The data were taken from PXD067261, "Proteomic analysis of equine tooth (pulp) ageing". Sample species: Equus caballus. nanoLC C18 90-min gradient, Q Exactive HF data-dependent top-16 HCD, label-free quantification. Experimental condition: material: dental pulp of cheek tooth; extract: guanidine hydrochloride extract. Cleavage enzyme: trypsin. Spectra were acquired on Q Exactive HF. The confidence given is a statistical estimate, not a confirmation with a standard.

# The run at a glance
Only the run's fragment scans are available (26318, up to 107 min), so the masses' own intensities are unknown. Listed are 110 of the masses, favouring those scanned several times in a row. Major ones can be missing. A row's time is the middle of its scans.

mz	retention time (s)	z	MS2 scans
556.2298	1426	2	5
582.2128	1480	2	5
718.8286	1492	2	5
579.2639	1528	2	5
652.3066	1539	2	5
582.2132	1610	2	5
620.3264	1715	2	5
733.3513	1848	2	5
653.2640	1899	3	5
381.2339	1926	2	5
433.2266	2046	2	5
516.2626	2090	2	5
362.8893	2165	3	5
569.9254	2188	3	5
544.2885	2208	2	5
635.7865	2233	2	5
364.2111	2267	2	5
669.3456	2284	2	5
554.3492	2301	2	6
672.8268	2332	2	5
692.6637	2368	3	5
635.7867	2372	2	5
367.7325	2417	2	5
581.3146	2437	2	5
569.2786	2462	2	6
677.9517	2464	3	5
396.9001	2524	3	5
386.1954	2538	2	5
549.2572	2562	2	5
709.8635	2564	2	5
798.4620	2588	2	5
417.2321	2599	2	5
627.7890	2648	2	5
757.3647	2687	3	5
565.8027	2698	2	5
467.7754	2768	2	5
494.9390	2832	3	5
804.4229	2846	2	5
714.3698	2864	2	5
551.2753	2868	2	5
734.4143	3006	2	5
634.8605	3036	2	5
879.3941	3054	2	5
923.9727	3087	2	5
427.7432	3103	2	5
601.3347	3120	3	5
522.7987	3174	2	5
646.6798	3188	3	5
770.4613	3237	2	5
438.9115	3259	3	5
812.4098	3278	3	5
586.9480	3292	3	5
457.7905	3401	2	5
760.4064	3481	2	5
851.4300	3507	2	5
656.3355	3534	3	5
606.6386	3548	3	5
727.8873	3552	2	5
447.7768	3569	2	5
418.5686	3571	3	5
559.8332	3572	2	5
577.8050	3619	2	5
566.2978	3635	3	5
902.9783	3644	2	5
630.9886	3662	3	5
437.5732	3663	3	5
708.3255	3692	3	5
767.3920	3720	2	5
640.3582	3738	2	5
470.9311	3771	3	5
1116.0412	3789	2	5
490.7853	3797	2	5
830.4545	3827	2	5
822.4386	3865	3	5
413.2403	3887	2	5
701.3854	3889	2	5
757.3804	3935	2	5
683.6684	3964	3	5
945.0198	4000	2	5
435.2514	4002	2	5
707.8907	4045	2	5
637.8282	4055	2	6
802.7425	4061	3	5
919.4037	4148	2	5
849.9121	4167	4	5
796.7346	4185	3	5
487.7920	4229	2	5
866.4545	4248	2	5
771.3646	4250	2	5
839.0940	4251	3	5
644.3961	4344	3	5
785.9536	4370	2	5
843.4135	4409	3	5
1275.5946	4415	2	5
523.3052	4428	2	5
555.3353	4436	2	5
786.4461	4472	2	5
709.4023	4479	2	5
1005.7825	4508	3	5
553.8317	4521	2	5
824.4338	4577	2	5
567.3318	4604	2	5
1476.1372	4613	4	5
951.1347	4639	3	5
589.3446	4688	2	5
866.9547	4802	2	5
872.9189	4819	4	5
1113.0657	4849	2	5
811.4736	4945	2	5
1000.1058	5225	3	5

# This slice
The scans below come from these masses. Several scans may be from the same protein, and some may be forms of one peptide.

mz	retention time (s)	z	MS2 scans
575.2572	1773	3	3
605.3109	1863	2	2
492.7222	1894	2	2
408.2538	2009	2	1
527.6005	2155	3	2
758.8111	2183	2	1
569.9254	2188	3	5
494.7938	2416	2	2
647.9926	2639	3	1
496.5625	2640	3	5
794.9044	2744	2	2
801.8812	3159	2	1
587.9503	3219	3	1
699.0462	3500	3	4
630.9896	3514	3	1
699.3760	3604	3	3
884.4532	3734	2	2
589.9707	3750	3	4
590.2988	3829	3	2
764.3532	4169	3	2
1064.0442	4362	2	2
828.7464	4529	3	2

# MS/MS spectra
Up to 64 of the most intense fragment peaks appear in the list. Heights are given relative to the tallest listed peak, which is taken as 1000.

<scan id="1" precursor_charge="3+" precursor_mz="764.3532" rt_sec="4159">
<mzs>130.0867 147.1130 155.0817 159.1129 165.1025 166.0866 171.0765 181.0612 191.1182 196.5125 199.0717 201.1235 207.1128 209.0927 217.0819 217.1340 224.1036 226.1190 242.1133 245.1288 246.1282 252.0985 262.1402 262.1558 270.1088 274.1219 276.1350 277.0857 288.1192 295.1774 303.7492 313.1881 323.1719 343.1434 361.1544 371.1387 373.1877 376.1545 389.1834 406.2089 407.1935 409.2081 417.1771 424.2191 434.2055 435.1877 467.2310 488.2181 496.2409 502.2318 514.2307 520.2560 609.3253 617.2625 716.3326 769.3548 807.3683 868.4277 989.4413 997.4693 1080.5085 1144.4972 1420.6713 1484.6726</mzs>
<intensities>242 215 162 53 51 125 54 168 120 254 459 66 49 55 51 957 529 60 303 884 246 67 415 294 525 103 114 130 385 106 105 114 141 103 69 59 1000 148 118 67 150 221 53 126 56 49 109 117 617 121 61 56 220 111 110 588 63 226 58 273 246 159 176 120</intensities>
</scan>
Fragment assignments:
* 147.1130 = y1
* 262.1402 = y2
* 409.2081 = y3
* 496.2409 = y4
* 609.3253 = y5
* 769.3548 = y6
* 868.4277 = y7
* 997.4693 = y8
* 1144.4972 = y9
* 1484.6726 = y13
* 217.0819 = b2
* 288.1192 = b3
* 435.1877 = b4
* 807.3683 = b7
* 130.0867 = y1-17
* 1080.5085 = y9-64
* 1420.6713 = y13-64
* 199.0717 = b2-18
* 270.1088 = b3-18
* 417.1771 = b4-18
* 514.2307 = b5-18
* 407.1935 = a4
* 224.1036 = int PGS-18
* 242.1133 = int PGS
* 343.1434 = int C[Carbamidomethyl]IS-18
* 361.1544 = int C[Carbamidomethyl]IS
* 373.1877 = int PFQ
* 376.1545 = int VM[Oxidation]E
* 488.2181 = int PGSVM[Oxidation]
* 502.2318 = int EVC[Carbamidomethyl]I
* 520.2560 = int FPFQ
* 617.2625 = int PGSVM[Oxidation]E
Peptide matches: {"ESAFPFQPGSVM[Oxidation]EVC[Carbamidomethyl]ISFDK": "99%"}
From: Galectin (A0A9L0RP68)

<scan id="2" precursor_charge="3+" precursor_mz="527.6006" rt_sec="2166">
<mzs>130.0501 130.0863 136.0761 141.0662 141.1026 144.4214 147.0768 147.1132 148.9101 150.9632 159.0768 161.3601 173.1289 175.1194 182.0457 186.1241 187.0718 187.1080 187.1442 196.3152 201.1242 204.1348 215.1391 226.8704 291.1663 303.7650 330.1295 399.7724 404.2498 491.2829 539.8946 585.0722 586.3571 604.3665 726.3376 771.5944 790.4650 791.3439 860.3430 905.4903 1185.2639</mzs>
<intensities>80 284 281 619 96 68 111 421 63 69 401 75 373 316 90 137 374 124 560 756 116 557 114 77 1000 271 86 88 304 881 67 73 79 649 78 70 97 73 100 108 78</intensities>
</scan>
Fragment assignments:
* 147.1132 = y1
* 204.1348 = y2
* 291.1663 = y3
* 404.2498 = y4
* 491.2829 = y5
* 604.3665 = y6
* 790.4650 = y8
* 905.4903 = y9
* 187.0718 = b2
* 130.0863 = y1-17
* 186.1241 = y2-18
* 187.1080 = y2-17
* 586.3571 = y6-18
* 860.3430 = b8-18
* 159.0768 = a2
* 173.1289 = int IS-28
* 201.1242 = int IS
* 330.1295 = int DVD
Peptide matches: {"ADVDM[Oxidation]KDSVISLSGK": "99%"}
From: Superoxide dismutase [Cu-Zn] (SOD1, P00443)

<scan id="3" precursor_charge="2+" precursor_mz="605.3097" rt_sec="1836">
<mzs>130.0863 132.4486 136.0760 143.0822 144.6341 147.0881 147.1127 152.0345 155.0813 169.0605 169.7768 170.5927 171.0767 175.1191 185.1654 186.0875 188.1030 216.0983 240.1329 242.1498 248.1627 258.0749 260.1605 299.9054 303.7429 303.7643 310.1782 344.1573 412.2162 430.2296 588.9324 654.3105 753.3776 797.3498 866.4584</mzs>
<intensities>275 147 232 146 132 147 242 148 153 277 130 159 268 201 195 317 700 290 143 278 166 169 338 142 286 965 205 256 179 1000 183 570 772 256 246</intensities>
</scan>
Fragment assignments:
* 147.1127 = y1
* 310.1782 = y2
* 654.3105 = y6
* 753.3776 = y7
* 866.4584 = y8
* 216.0983 = b2
* 344.1573 = b3
* 130.0863 = y1-17
* 188.1030 = a2
* 136.0760 = Imm-Y
Peptide matches: {"NTQIVSDAAYK": "99%"}
From: Nebulette (NEBL, A0A3Q2HJT7)

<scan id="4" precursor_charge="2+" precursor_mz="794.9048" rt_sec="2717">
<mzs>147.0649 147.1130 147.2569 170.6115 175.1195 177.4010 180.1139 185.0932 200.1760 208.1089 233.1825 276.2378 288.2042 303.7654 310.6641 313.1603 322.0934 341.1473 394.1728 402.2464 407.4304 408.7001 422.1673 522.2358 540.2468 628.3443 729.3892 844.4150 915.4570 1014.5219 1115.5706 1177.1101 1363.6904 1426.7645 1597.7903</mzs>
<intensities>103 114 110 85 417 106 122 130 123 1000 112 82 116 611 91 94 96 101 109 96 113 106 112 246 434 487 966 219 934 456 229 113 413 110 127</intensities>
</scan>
Fragment assignments:
* 175.1195 = y1
* 288.2042 = y2
* 402.2464 = y3
* 628.3443 = y5
* 729.3892 = y6
* 844.4150 = y7
* 915.4570 = y8
* 1014.5219 = y9
* 1115.5706 = y10
* 1363.6904 = y12
* 208.1089 = b2-18
* 341.1473 = int PEN
Peptide matches: {"QPFTTVADTPENLR": "99%"}
From: Nebulette (NEBL, A0A3Q2HJT7)

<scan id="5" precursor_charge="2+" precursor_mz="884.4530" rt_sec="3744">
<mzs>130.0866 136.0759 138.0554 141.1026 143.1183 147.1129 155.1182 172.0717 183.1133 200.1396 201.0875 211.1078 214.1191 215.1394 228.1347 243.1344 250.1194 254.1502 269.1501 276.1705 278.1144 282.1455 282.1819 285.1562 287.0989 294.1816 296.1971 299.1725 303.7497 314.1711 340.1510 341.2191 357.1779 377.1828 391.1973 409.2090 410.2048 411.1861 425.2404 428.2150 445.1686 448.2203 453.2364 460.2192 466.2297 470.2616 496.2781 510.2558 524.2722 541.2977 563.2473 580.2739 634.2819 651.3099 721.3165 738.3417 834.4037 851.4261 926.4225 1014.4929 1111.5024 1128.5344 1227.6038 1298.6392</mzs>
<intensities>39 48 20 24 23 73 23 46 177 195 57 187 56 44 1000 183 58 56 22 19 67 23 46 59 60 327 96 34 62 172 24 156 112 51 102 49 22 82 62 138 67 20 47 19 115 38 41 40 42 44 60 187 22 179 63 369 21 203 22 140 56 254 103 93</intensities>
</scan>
Fragment assignments:
* 147.1129 = y1
* 294.1816 = y2
* 409.2090 = y3
* 466.2297 = y4
* 580.2739 = y5
* 651.3099 = y6
* 738.3417 = y7
* 851.4261 = y8
* 1014.4929 = y9
* 1128.5344 = y10
* 1227.6038 = y11
* 1298.6392 = y12
* 228.1347 = b2
* 341.2191 = b3
* 470.2616 = b4
* 541.2977 = b5
* 130.0866 = y1-17
* 276.1705 = y2-18
* 391.1973 = y3-18
* 448.2203 = y4-18
* 563.2473 = y5-17
* 634.2819 = y6-17
* 721.3165 = y7-17
* 834.4037 = y8-17
* 1111.5024 = y10-17
* 211.1078 = b2-17
* 453.2364 = b4-17
* 524.2722 = b5-17
* 200.1396 = a2
* 172.0717 = int NG
* 201.0875 = int EA
* 214.1191 = int VN
* 215.1394 = int LE-28
* 243.1344 = int LE
* 250.1194 = int NY-28
* 278.1144 = int NY
* 285.1562 = int AVN
* 287.0989 = int NGD
* 314.1711 = int LEA
* 357.1779 = int NLE
* 377.1828 = int VNY
* 428.2150 = int NLEA
* 136.0759 = Imm-Y
Peptide matches: {"LNLEAVNYLSANGDFK": "99%"}
From: Galectin (A0A9L0RP68)

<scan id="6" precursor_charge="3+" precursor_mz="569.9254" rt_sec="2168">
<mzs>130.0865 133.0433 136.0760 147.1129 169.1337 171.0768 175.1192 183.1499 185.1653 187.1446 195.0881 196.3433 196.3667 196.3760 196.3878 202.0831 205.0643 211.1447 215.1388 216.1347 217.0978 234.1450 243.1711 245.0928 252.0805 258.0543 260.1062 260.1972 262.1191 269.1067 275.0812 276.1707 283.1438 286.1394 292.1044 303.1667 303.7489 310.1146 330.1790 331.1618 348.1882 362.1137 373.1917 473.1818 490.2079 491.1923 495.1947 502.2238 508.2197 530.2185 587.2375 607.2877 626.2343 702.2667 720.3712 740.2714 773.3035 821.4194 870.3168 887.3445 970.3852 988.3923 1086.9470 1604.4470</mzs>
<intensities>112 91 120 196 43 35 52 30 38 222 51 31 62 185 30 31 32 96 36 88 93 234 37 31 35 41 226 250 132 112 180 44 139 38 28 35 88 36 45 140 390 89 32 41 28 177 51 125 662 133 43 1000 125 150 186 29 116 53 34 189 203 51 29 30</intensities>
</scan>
Fragment assignments:
* 147.1129 = y1
* 234.1450 = y2
* 348.1882 = y3
* 508.2197 = y4
* 607.2877 = y5
* 720.3712 = y6
* 821.4194 = y7
* 262.1191 = b2
* 530.2185 = b4
* 587.2375 = b5
* 702.2667 = b6
* 773.3035 = b7
* 887.3445 = b8
* 988.3923 = b9
* 130.0865 = y1-17
* 216.1347 = y2-18
* 330.1790 = y3-18
* 331.1618 = y3-17
* 490.2079 = y4-18
* 491.1923 = y4-17
* 245.0928 = b2-17
* 870.3168 = b8-17
* 970.3852 = b9-18
* 502.2238 = a4
* 187.1446 = int TI-28
* 195.0881 = int HG
* 202.0831 = int NS
* 215.1388 = int TI
* 260.1062 = int VC[Carbamidomethyl]
* 269.1067 = int MH
* 275.0812 = int C[Carbamidomethyl]N
* 310.1146 = int HGD
* 362.1137 = int C[Carbamidomethyl]NS
* 373.1917 = int IVC[Carbamidomethyl]
* 133.0433 = Imm-C(cam)
Peptide matches: {"FNMHGDANTIVC[Carbamidomethyl]NSK": "99%"}
From: Galectin (A0A9L0RP68)

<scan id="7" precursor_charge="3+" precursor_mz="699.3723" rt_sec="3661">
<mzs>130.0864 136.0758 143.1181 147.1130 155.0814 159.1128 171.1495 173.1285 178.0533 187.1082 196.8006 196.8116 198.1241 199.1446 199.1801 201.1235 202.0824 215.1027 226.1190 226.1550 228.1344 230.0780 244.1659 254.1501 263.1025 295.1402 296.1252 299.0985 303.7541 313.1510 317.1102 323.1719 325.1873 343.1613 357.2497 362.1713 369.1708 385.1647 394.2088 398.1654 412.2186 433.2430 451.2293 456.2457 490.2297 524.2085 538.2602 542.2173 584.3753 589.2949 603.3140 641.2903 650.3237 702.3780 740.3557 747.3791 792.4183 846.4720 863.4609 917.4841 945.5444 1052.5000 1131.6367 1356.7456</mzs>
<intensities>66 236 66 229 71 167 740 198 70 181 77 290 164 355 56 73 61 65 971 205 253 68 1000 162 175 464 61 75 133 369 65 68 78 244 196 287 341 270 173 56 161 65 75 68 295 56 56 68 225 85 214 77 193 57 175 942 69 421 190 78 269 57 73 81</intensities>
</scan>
Fragment assignments:
* 147.1130 = y1
* 244.1659 = y2
* 357.2497 = y3
* 584.3753 = y5
* 846.4720 = y7
* 945.5444 = y8
* 1131.6367 = y10
* 1356.7456 = y12
* 199.1446 = b2
* 740.3557 = b7
* 1052.5000 = b10
* 130.0864 = y1-17
* 226.1550 = y2-18
* 171.1495 = a2
* 295.1402 = int SPQ-18
* 299.0985 = int NN[Deamidated]S-18
* 313.1510 = int SPQ
* 317.1102 = int NN[Deamidated]S
* 323.1719 = int PQP
* 343.1613 = int DVQ
* 362.1713 = int VFD
* 412.2186 = int PQSV
* 433.2430 = int SVVF
* 451.2293 = int PQPQ
* 456.2457 = int DVQI
* 490.2297 = int FDVQ
* 538.2602 = int PQPQS
Peptide matches: {"VVNN[Deamidated]SPQPQSVVFDVQIPK": "60%", "VVN[Deamidated]NSPQPQSVVFDVQIPK": "30%", "VVNNSPQ[Deamidated]PQSVVFDVQIPK": "5%"}
The site of the modification is ambiguous.
From: Inter-alpha-trypsin inhibitor heavy chain 2 (ITIH2, F7DAF6)

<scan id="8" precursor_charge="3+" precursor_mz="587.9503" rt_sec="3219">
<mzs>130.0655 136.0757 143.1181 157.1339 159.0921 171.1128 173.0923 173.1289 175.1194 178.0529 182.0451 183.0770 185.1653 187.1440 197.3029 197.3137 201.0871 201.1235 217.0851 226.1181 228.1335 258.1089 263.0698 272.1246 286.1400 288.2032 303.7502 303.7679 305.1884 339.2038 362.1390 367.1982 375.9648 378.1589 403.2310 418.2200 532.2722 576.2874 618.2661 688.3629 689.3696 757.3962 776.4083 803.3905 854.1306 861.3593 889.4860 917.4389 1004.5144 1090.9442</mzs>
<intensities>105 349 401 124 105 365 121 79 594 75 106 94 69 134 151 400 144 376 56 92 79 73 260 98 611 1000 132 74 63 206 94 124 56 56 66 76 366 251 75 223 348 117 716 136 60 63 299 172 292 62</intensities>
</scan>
Fragment assignments:
* 175.1194 = y1
* 288.2032 = y2
* 403.2310 = y3
* 532.2722 = y4
* 688.3629 = y6
* 803.3905 = y7
* 917.4389 = y8
* 201.0871 = b2
* 272.1246 = b3
* 183.0770 = b2-18
* 367.1982 = b4-18
* 173.0923 = a2
* 362.1390 = int VDM[Oxidation]
Peptide matches: {"EAALVDM[Oxidation]VNDGVEDLR": "99%"}
From: Glutathione S-transferase (LOC100053249, A0A9L0RPC4)
Probable co-eluting peptide: VADISLASWGR (2+), giving b2 171.1128, b3 286.1400, y3 418.2200, y5 576.2874, y6 689.3696, y7 776.4083, y8 889.4860, y9 1004.5144

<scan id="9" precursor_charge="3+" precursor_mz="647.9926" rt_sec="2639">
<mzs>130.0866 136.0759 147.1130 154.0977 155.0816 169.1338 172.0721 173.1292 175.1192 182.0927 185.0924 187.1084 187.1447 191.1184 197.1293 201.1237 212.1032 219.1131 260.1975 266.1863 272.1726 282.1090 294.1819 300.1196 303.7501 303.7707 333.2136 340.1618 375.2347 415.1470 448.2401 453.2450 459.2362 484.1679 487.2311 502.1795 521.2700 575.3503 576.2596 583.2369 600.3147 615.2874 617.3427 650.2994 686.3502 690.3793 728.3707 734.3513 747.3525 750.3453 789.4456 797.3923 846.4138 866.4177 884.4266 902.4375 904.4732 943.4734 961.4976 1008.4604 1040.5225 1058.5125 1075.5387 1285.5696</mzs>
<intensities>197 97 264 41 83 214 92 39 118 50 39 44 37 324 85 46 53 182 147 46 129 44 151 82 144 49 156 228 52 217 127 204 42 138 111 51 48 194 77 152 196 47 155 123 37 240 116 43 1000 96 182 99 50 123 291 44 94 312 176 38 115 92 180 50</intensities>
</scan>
Fragment assignments:
* 147.1130 = y1
* 333.2136 = y3
* 448.2401 = y4
* 650.2994 = y6
* 747.3525 = y7
* 846.4138 = y8
* 943.4734 = y9
* 1040.5225 = y10
* 866.4177 = y16^2+
* 453.2450 = b4
* 600.3147 = b5
* 728.3707 = b6
* 902.4375 = b8
* 130.0866 = y1-17
* 797.3923 = b7-18
* 884.4266 = b8-18
* 169.1338 = int PV-28
* 185.0924 = int SP
* 187.1084 = int SV
* 197.1293 = int PV
* 212.1032 = int PN
* 282.1090 = int PSD-18
* 294.1819 = int PPV
* 300.1196 = int PSD
* 340.1618 = int PNQ
* 415.1470 = int PSDD
* 487.2311 = int PNQF
* 502.1795 = int PSDDS
* 615.2874 = int PNQFQ
Peptide matches: {"IPNQFQSSPPVPSDDSVK": "99%"}
From: Heme-binding protein 1 (HEBP1, A0A9L0RVR8)

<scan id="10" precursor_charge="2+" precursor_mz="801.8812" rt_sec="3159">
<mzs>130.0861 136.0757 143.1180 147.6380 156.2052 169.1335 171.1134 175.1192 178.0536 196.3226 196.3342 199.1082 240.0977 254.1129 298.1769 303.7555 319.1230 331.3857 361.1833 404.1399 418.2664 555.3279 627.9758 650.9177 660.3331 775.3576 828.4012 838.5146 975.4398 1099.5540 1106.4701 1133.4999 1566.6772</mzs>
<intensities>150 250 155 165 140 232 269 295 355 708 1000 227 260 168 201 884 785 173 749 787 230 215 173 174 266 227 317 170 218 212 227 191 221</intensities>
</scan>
Fragment assignments:
* 175.1192 = y1
* 361.1833 = y3
* 660.3331 = y6
* 775.3576 = y7
* 975.4398 = y9
* 199.1082 = b2
* 298.1769 = b3
* 828.4012 = b8
* 171.1134 = a2
Peptide matches: {"TPVAQMAEDAIDGER": "90%"}
From: Complement C3 (C3, A0A9L0RG95)

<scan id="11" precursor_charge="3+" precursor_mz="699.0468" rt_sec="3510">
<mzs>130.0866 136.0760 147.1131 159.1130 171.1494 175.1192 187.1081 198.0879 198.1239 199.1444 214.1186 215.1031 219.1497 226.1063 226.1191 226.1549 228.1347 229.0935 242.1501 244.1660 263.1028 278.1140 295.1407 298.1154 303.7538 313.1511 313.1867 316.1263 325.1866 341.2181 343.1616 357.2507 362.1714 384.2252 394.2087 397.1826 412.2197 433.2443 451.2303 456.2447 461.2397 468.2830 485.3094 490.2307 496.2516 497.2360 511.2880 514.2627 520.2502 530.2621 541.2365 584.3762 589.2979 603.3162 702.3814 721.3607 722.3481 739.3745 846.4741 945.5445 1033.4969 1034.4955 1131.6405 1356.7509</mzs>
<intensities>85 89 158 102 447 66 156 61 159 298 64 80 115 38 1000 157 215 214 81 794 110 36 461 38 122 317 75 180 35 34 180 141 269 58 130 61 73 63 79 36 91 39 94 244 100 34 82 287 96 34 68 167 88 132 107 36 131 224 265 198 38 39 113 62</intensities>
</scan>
Fragment assignments:
* 147.1131 = y1
* 244.1660 = y2
* 357.2507 = y3
* 485.3094 = y4
* 584.3762 = y5
* 846.4741 = y7
* 945.5445 = y8
* 1131.6405 = y10
* 1356.7509 = y12
* 199.1444 = b2
* 313.1867 = b3
* 514.2627 = b5
* 739.3745 = b7
* 130.0866 = y1-17
* 226.1549 = y2-18
* 468.2830 = y4-17
* 496.2516 = b5-18
* 497.2360 = b5-17
* 721.3607 = b7-18
* 722.3481 = b7-17
* 1034.4955 = b10-17
* 171.1494 = a2
* 295.1407 = int SPQ-18
* 298.1154 = int NNS-18
* 313.1511 = int SPQ
* 316.1263 = int NNS
* 341.2181 = int VQI
* 343.1616 = int DVQ
* 362.1714 = int VFD
* 412.2197 = int PQSV
* 433.2443 = int SVVF
* 451.2303 = int PQPQ
* 456.2447 = int DVQI
* 461.2397 = int VVFD
* 490.2307 = int FDVQ
* 511.2880 = int PQSVV
Peptide matches: {"VVNNSPQPQSVVFDVQIPK": "99%"}
From: Inter-alpha-trypsin inhibitor heavy chain 2 (ITIH2, F7DAF6)

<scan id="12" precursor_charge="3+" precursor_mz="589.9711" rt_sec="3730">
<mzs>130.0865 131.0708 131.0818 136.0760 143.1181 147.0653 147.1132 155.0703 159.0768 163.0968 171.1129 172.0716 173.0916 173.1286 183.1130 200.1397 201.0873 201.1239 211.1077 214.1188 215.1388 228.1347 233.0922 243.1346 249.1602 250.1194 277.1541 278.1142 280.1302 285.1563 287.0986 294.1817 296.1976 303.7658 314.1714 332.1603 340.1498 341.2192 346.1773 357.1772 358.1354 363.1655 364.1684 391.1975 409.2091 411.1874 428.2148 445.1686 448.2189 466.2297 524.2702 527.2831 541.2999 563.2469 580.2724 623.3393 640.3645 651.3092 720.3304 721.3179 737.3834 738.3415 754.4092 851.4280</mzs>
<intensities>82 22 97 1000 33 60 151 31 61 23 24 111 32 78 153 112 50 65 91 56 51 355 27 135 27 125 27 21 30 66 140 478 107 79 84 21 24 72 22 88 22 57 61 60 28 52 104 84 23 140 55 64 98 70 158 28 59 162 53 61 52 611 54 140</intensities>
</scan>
The same neutral mass as scan 5, in a different charge state and at about the same time. Shared peaks include scan 5's y1, y2, y3, y4, y5, y6, y7 and y8.
Fragment assignments:
* 147.1132 = y1
* 294.1817 = y2
* 409.2091 = y3
* 466.2297 = y4
* 580.2724 = y5
* 651.3092 = y6
* 738.3415 = y7
* 851.4280 = y8
* 228.1347 = b2
* 341.2192 = b3
* 541.2999 = b5
* 640.3645 = b6
* 754.4092 = b7
* 130.0865 = y1-17
* 277.1541 = y2-17
* 391.1975 = y3-18
* 448.2189 = y4-18
* 563.2469 = y5-17
* 720.3304 = y7-18
* 721.3179 = y7-17
* 211.1077 = b2-17
* 524.2702 = b5-17
* 623.3393 = b6-17
* 737.3834 = b7-17
* 200.1397 = a2
* 131.0818 = int SA-28
* 143.1181 = int AV-28
* 159.0768 = int SA
* 171.1129 = int AV
* 172.0716 = int NG
* 173.0916 = int EA-28
* 173.1286 = int LS-28
* 183.1130 = int LS-18
* 201.0873 = int EA
* 201.1239 = int LS
* 214.1188 = int VN
* 215.1388 = int LE-28
* 243.1346 = int LE
* 250.1194 = int NY-28
* 278.1142 = int NY
* 285.1563 = int AVN
* 287.0986 = int NGD
* 314.1714 = int LEA
* 357.1772 = int NLE
* 358.1354 = int ANGD
* 428.2148 = int NLEA
* 136.0760 = Imm-Y
Peptide matches: {"LNLEAVNYLSANGDFK": "99%"}
From: Galectin (A0A9L0RP68)

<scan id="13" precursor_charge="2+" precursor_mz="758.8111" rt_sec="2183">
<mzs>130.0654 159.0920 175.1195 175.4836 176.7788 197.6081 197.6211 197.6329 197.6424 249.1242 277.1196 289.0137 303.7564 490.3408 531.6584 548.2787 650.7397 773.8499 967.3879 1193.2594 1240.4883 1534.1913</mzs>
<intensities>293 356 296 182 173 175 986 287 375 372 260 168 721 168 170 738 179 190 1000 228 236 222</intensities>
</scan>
Fragment assignments:
* 175.1195 = y1
* 548.2787 = y6
* 967.3879 = y10
* 1240.4883 = y12
* 277.1196 = b2
* 249.1242 = a2
* 159.0920 = Imm-W
Peptide matches: {"FESWGSC[Carbamidomethyl]DGGTGTR": "90%"}
From: Midkine (MDK, A0A3Q2GV19)

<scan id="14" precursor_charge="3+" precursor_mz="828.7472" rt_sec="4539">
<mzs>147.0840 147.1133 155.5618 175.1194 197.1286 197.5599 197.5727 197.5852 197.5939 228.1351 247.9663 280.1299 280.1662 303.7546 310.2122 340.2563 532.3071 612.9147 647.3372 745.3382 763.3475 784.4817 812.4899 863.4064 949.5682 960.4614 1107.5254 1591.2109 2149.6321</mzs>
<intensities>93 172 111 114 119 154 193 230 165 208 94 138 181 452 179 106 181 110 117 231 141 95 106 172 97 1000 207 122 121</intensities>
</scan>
Fragment assignments:
* 147.1133 = y1
* 532.3071 = y5
* 647.3372 = y6
* 863.4064 = y8
* 960.4614 = y9
* 1107.5254 = y10
* 228.1351 = b3
* 763.3475 = b8
* 745.3382 = b8-18
* 197.1286 = int VP
* 310.2122 = int VPI
Peptide matches: {"GIGMGM[Oxidation]TVPISFAVFPSEDGSLQK": "55%", "GIGM[Oxidation]GMTVPISFAVFPSEDGSLQK": "35%"}
The site of the modification is ambiguous.
From: Heme-binding protein 1 (HEBP1, A0A9L0RVR8)

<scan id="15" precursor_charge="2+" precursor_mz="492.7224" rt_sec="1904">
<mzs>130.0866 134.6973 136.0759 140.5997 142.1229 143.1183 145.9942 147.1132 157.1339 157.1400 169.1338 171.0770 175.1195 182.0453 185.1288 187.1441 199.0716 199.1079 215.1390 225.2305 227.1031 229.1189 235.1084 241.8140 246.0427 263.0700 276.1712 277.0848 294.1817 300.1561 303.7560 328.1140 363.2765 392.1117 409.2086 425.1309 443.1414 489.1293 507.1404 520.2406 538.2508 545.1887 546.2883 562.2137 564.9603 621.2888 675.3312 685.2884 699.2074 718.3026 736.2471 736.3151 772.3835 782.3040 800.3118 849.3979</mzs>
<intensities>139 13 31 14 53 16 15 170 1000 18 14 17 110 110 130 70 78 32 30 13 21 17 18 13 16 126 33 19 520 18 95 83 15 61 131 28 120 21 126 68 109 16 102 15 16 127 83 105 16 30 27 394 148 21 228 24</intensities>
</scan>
Fragment assignments:
* 147.1132 = y1
* 294.1817 = y2
* 409.2086 = y3
* 538.2508 = y4
* 685.2884 = y5
* 800.3118 = y6
* 185.1288 = b2
* 300.1561 = b3
* 130.0866 = y1-17
* 276.1712 = y2-18
* 520.2406 = y4-18
* 621.2888 = y5-64
* 736.3151 = y6-64
* 782.3040 = y6-18
* 849.3979 = y7-64
* 157.1339 = a2
* 229.1189 = int LD
* 263.0700 = int DM[Oxidation]
* 277.0848 = int M[Oxidation]E
* 392.1117 = int DM[Oxidation]E
* 507.1404 = int DM[Oxidation]ED
Peptide matches: {"ALDM[Oxidation]EDFK": "99%"}
From: Inter-alpha-trypsin inhibitor heavy chain 2 (ITIH2, F7DAF6)

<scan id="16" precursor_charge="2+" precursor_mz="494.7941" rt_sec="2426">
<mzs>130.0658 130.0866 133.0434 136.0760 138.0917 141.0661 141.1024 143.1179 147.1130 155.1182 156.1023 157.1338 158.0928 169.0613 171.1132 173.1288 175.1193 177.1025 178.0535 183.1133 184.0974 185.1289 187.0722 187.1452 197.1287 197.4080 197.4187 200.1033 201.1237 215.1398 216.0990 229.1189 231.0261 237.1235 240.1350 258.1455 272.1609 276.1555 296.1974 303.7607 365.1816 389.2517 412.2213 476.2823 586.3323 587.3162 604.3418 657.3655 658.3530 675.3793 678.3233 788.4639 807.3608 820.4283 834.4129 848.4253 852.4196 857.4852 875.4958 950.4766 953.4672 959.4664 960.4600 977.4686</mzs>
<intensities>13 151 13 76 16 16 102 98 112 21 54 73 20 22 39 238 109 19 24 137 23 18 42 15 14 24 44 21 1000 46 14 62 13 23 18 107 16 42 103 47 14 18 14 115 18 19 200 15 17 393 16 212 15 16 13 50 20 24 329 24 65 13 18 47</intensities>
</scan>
Fragment assignments:
* 175.1193 = y1
* 389.2517 = y3
* 476.2823 = y4
* 604.3418 = y5
* 675.3793 = y6
* 788.4639 = y7
* 875.4958 = y8
* 201.1237 = b2
* 158.0928 = y1-17
* 586.3323 = y5-18
* 587.3162 = y5-17
* 657.3655 = y6-18
* 658.3530 = y6-17
* 857.4852 = y8-18
* 183.1133 = b2-18
* 296.1974 = b3-18
* 173.1288 = a2
* 157.1338 = int LA-28
* 185.1289 = int LA
* 187.1452 = int LT-28
* 197.1287 = int LT-18
* 200.1033 = int AQ
* 215.1398 = int LT
* 216.0990 = int QS
* 272.1609 = int SLA
Peptide matches: {"ISLAQSLTR": "99%"}
From: Complement C3 (C3, A0A9L0RG95)

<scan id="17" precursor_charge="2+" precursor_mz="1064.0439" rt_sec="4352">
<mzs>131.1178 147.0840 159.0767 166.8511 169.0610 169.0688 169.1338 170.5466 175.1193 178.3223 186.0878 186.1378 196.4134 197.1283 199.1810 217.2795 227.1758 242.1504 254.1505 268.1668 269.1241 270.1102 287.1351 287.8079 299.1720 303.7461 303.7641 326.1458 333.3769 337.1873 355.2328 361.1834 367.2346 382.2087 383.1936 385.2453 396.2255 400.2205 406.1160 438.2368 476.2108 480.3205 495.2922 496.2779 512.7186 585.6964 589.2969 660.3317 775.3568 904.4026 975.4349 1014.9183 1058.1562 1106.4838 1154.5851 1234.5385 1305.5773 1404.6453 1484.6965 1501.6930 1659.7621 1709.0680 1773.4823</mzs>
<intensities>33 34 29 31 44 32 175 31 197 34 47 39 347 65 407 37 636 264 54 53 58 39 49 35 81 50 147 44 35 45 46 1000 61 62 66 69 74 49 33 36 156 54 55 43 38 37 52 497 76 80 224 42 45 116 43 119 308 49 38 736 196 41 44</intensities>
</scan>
Relative to scan 10, this peptide measures about 524.33 Da heavier. Shared peaks include scan 10's y1, y3, y6, y7 and y9.
Fragment assignments:
* 175.1193 = y1
* 361.1834 = y3
* 476.2108 = y4
* 589.2969 = y5
* 660.3317 = y6
* 775.3568 = y7
* 904.4026 = y8
* 975.4349 = y9
* 1106.4838 = y10
* 1234.5385 = y11
* 1305.5773 = y12
* 1404.6453 = y13
* 1501.6930 = y14
* 1659.7621 = y16
* 227.1758 = b2
* 287.1351 = y2-17
* 199.1810 = a2
* 159.0767 = int GT
* 169.1338 = int PV-28
* 186.0878 = int QG
* 197.1283 = int PV
* 242.1504 = int LQ
* 268.1668 = int PVA
* 299.1720 = int LQG
* 355.2328 = int LLQ
* 396.2255 = int PVAQ
* 400.2205 = int LQGT
Peptide matches: {"ILLQGTPVAQMAEDAIDGER": "99%"}
From: Complement C3 (C3, A0A9L0RG95)

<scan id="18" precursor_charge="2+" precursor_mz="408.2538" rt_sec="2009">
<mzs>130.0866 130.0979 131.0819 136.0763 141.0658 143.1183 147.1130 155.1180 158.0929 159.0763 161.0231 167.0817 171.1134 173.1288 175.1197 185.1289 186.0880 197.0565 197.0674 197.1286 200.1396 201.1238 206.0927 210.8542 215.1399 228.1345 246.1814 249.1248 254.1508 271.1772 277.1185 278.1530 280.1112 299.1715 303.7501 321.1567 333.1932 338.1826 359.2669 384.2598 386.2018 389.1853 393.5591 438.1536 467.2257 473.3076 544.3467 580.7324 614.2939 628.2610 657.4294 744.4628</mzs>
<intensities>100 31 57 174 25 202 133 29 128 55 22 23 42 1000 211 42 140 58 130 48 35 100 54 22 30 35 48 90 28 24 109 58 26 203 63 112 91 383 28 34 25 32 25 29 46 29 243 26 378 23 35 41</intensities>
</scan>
Fragment assignments:
* 147.1130 = y1
* 246.1814 = y2
* 359.2669 = y3
* 473.3076 = y4
* 544.3467 = y5
* 657.4294 = y6
* 744.4628 = y7
* 159.0763 = b2
* 130.0866 = y1-17
* 141.0658 = b2-18
* 254.1508 = b3-18
* 131.0819 = a2
Peptide matches: {"ASIANIVK": "99%"}
From: T-complex protein 1 subunit alpha (TCP1, A0A3Q2HLJ5)

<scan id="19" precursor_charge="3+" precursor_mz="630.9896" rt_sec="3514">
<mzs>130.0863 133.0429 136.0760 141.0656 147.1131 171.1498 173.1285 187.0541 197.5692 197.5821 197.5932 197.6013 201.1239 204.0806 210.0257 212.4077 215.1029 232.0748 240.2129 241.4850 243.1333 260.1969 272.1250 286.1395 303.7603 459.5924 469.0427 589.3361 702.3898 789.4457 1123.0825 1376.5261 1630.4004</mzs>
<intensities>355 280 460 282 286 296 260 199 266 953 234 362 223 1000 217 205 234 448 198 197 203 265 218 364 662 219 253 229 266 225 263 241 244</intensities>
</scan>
Fragment assignments: no ion series assigned
Peptide matches: no peptide assigned

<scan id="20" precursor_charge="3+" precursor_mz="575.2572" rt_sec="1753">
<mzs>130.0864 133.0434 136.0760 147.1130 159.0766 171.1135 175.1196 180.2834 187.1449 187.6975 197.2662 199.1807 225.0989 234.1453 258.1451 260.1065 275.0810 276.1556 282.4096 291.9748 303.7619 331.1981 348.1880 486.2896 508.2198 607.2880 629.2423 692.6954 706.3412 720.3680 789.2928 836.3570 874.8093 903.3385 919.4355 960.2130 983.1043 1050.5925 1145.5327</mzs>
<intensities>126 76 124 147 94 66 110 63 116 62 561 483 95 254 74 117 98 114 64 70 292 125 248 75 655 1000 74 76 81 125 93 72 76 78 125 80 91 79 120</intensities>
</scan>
Compared with scan 6, the neutral mass is about 16.00 Da heavier. Shared peaks include scan 6's y1, y2, y3, y4, y5 and y6. Shifted by that mass: scan 6's b7 to 789.2928, b8 to 903.3385.
Fragment assignments:
* 147.1130 = y1
* 234.1453 = y2
* 348.1880 = y3
* 508.2198 = y4
* 607.2880 = y5
* 720.3680 = y6
* 789.2928 = b7
* 903.3385 = b8
* 130.0864 = y1-17
* 260.1065 = int VC[Carbamidomethyl]
* 275.0810 = int C[Carbamidomethyl]N
* 133.0434 = Imm-C(cam)
Peptide matches: {"FNM[Oxidation]HGDANTIVC[Carbamidomethyl]NSK": "99%"}
From: Galectin (A0A9L0RP68)

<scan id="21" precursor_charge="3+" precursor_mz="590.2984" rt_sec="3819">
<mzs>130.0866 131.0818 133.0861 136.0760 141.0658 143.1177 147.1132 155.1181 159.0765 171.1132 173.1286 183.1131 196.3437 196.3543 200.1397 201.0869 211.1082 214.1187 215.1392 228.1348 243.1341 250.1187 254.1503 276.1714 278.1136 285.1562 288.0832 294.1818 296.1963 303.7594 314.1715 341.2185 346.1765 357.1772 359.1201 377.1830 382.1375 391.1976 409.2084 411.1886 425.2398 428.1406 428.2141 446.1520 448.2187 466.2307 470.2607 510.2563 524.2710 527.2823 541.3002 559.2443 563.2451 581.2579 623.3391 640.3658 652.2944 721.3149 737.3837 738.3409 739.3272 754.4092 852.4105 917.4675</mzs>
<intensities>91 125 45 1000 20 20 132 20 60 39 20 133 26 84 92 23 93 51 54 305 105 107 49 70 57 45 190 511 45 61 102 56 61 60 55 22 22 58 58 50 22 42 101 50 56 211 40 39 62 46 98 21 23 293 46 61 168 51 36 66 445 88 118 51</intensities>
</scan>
Against scan 12, the neutral mass is about 0.98 Da heavier. Recurring here: scan 12's b3, b5, b6, b7, y1, y2, y3 and y4. Moved by the same mass: scan 12's y5 to 581.2579, y6 to 652.2944, y7 to 739.3272, y8 to 852.4105.
Fragment assignments:
* 147.1132 = y1
* 294.1818 = y2
* 409.2084 = y3
* 466.2307 = y4
* 581.2579 = y5
* 652.2944 = y6
* 739.3272 = y7
* 852.4105 = y8
* 228.1348 = b2
* 341.2185 = b3
* 470.2607 = b4
* 541.3002 = b5
* 640.3658 = b6
* 754.4092 = b7
* 917.4675 = b8
* 130.0866 = y1-17
* 276.1714 = y2-18
* 391.1976 = y3-18
* 448.2187 = y4-18
* 563.2451 = y5-18
* 721.3149 = y7-18
* 211.1082 = b2-17
* 524.2710 = b5-17
* 623.3391 = b6-17
* 737.3837 = b7-17
* 200.1397 = a2
* 131.0818 = int SA-28
* 141.0658 = int SA-18
* 143.1177 = int AV-28
* 159.0765 = int SA
* 171.1132 = int AV
* 201.0869 = int EA
* 214.1187 = int VN
* 215.1392 = int LE-28
* 243.1341 = int LE
* 250.1187 = int NY-28
* 278.1136 = int NY
* 285.1562 = int AVN
* 288.0832 = int N[Deamidated]GD
* 314.1715 = int LEA
* 357.1772 = int NLE
* 359.1201 = int AN[Deamidated]GD
* 377.1830 = int VNY
* 428.2141 = int NLEA
* 136.0760 = Imm-Y
Peptide matches: {"LNLEAVNYLSAN[Deamidated]GDFK": "99%"}
From: Galectin (A0A9L0RP68)

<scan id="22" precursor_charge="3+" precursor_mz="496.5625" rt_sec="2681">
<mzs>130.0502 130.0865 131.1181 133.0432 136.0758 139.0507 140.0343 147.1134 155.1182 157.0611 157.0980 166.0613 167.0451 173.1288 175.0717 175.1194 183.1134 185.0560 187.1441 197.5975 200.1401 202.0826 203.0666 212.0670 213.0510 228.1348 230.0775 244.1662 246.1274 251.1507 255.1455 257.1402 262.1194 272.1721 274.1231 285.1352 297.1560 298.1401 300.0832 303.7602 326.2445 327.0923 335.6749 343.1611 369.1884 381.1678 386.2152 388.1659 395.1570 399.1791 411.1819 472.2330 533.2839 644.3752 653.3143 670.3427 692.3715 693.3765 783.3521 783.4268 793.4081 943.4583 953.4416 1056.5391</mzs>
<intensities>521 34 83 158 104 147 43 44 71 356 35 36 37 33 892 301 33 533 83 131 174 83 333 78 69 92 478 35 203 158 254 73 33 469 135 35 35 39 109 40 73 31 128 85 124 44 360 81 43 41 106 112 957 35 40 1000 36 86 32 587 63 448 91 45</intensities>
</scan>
Fragment assignments:
* 175.1194 = y1
* 272.1721 = y2
* 386.2152 = y3
* 533.2839 = y4
* 670.3427 = y5
* 335.6749 = y5^2+
* 783.4268 = y6
* 943.4583 = y7
* 472.2330 = y7^2+
* 1056.5391 = y8
* 203.0666 = b2
* 255.1455 = y2-17
* 369.1884 = y3-17
* 653.3143 = y5-17
* 185.0560 = b2-18
* 300.0832 = b3-18
* 175.0717 = a2
* 200.1401 = int NL-28
* 202.0826 = int DN-28
* 228.1348 = int NL
* 230.0775 = int DN
* 246.1274 = int LC[Carbamidomethyl]-28
* 251.1507 = int LH
* 257.1402 = int HF-28
* 262.1194 = int FN
* 274.1231 = int LC[Carbamidomethyl]
* 285.1352 = int HF
* 343.1611 = int DNL
* 388.1659 = int NLC[Carbamidomethyl]
* 399.1791 = int HFN
* 411.1819 = int C[Carbamidomethyl]LH
* 133.0432 = Imm-C(cam)
Peptide matches: {"DSDNLC[Carbamidomethyl]LHFNPR": "99%"}
From: Galectin (A0A9L0RP68)

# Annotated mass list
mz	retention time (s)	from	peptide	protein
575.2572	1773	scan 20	FNM[Oxidation]HGDANTIVC[Carbamidomethyl]NSK	Galectin (A0A9L0RP68)
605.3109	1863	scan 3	NTQIVSDAAYK	NEBL
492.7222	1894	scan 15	ALDM[Oxidation]EDFK	ITIH2
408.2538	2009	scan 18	ASIANIVK	TCP1
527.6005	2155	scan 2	ADVDM[Oxidation]KDSVISLSGK	SOD1
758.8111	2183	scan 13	FESWGSC[Carbamidomethyl]DGGTGTR	MDK
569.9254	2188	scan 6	FNMHGDANTIVC[Carbamidomethyl]NSK	Galectin (A0A9L0RP68)
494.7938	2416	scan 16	ISLAQSLTR	Complement C3 (A0A9L0RG95)
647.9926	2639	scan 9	IPNQFQSSPPVPSDDSVK	HEBP1
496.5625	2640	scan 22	DSDNLC[Carbamidomethyl]LHFNPR	Galectin (A0A9L0RP68)
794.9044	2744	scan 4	QPFTTVADTPENLR	NEBL
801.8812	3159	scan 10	TPVAQMAEDAIDGER	Complement C3 (A0A9L0RG95)
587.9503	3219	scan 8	EAALVDM[Oxidation]VNDGVEDLR	Glutathione S-transferase (A0A9L0RPC4)
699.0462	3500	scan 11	VVNNSPQPQSVVFDVQIPK	ITIH2
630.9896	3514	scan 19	unassigned	-
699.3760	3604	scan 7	VVNN[Deamidated]SPQPQSVVFDVQIPK (site uncertain)	ITIH2
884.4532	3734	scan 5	LNLEAVNYLSANGDFK	Galectin (A0A9L0RP68)
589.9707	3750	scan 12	LNLEAVNYLSANGDFK	Galectin (A0A9L0RP68)
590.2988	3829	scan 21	LNLEAVNYLSAN[Deamidated]GDFK	Galectin (A0A9L0RP68)
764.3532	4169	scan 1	ESAFPFQPGSVM[Oxidation]EVC[Carbamidomethyl]ISFDK	Galectin (A0A9L0RP68)
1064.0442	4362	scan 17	ILLQGTPVAQMAEDAIDGER	Complement C3 (A0A9L0RG95)
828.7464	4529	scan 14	GIGMGM[Oxidation]TVPISFAVFPSEDGSLQK (site uncertain)	HEBP1

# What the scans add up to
- Scans 1, 5, 6, 12, 20, 21 and 22: 4 peptides of Galectin (A0A9L0RP68). These scans cover residues 38-64, 75-94 and 113-128 of its 149 residues.
- Scans 3 and 4: 2 peptides of Nebulette (NEBL, A0A3Q2HJT7). These scans cover residues 60-73 and 149-159 of its 275 residues.
- Scans 7, 11 and 15: 2 peptides of Inter-alpha-trypsin inhibitor heavy chain 2 (ITIH2, F7DAF6). These scans cover residues 94-112 and 159-166 of its 946 residues.
- Scans 9 and 14: 2 peptides of Heme-binding protein 1 (HEBP1, A0A9L0RVR8). These scans cover residues 121-144 and 152-169 of its 237 residues.
- Scans 10, 16 and 17: 3 peptides of Complement C3 (C3, A0A9L0RG95). These scans cover residues 355-363 and 1053-1072 of its 1736 residues.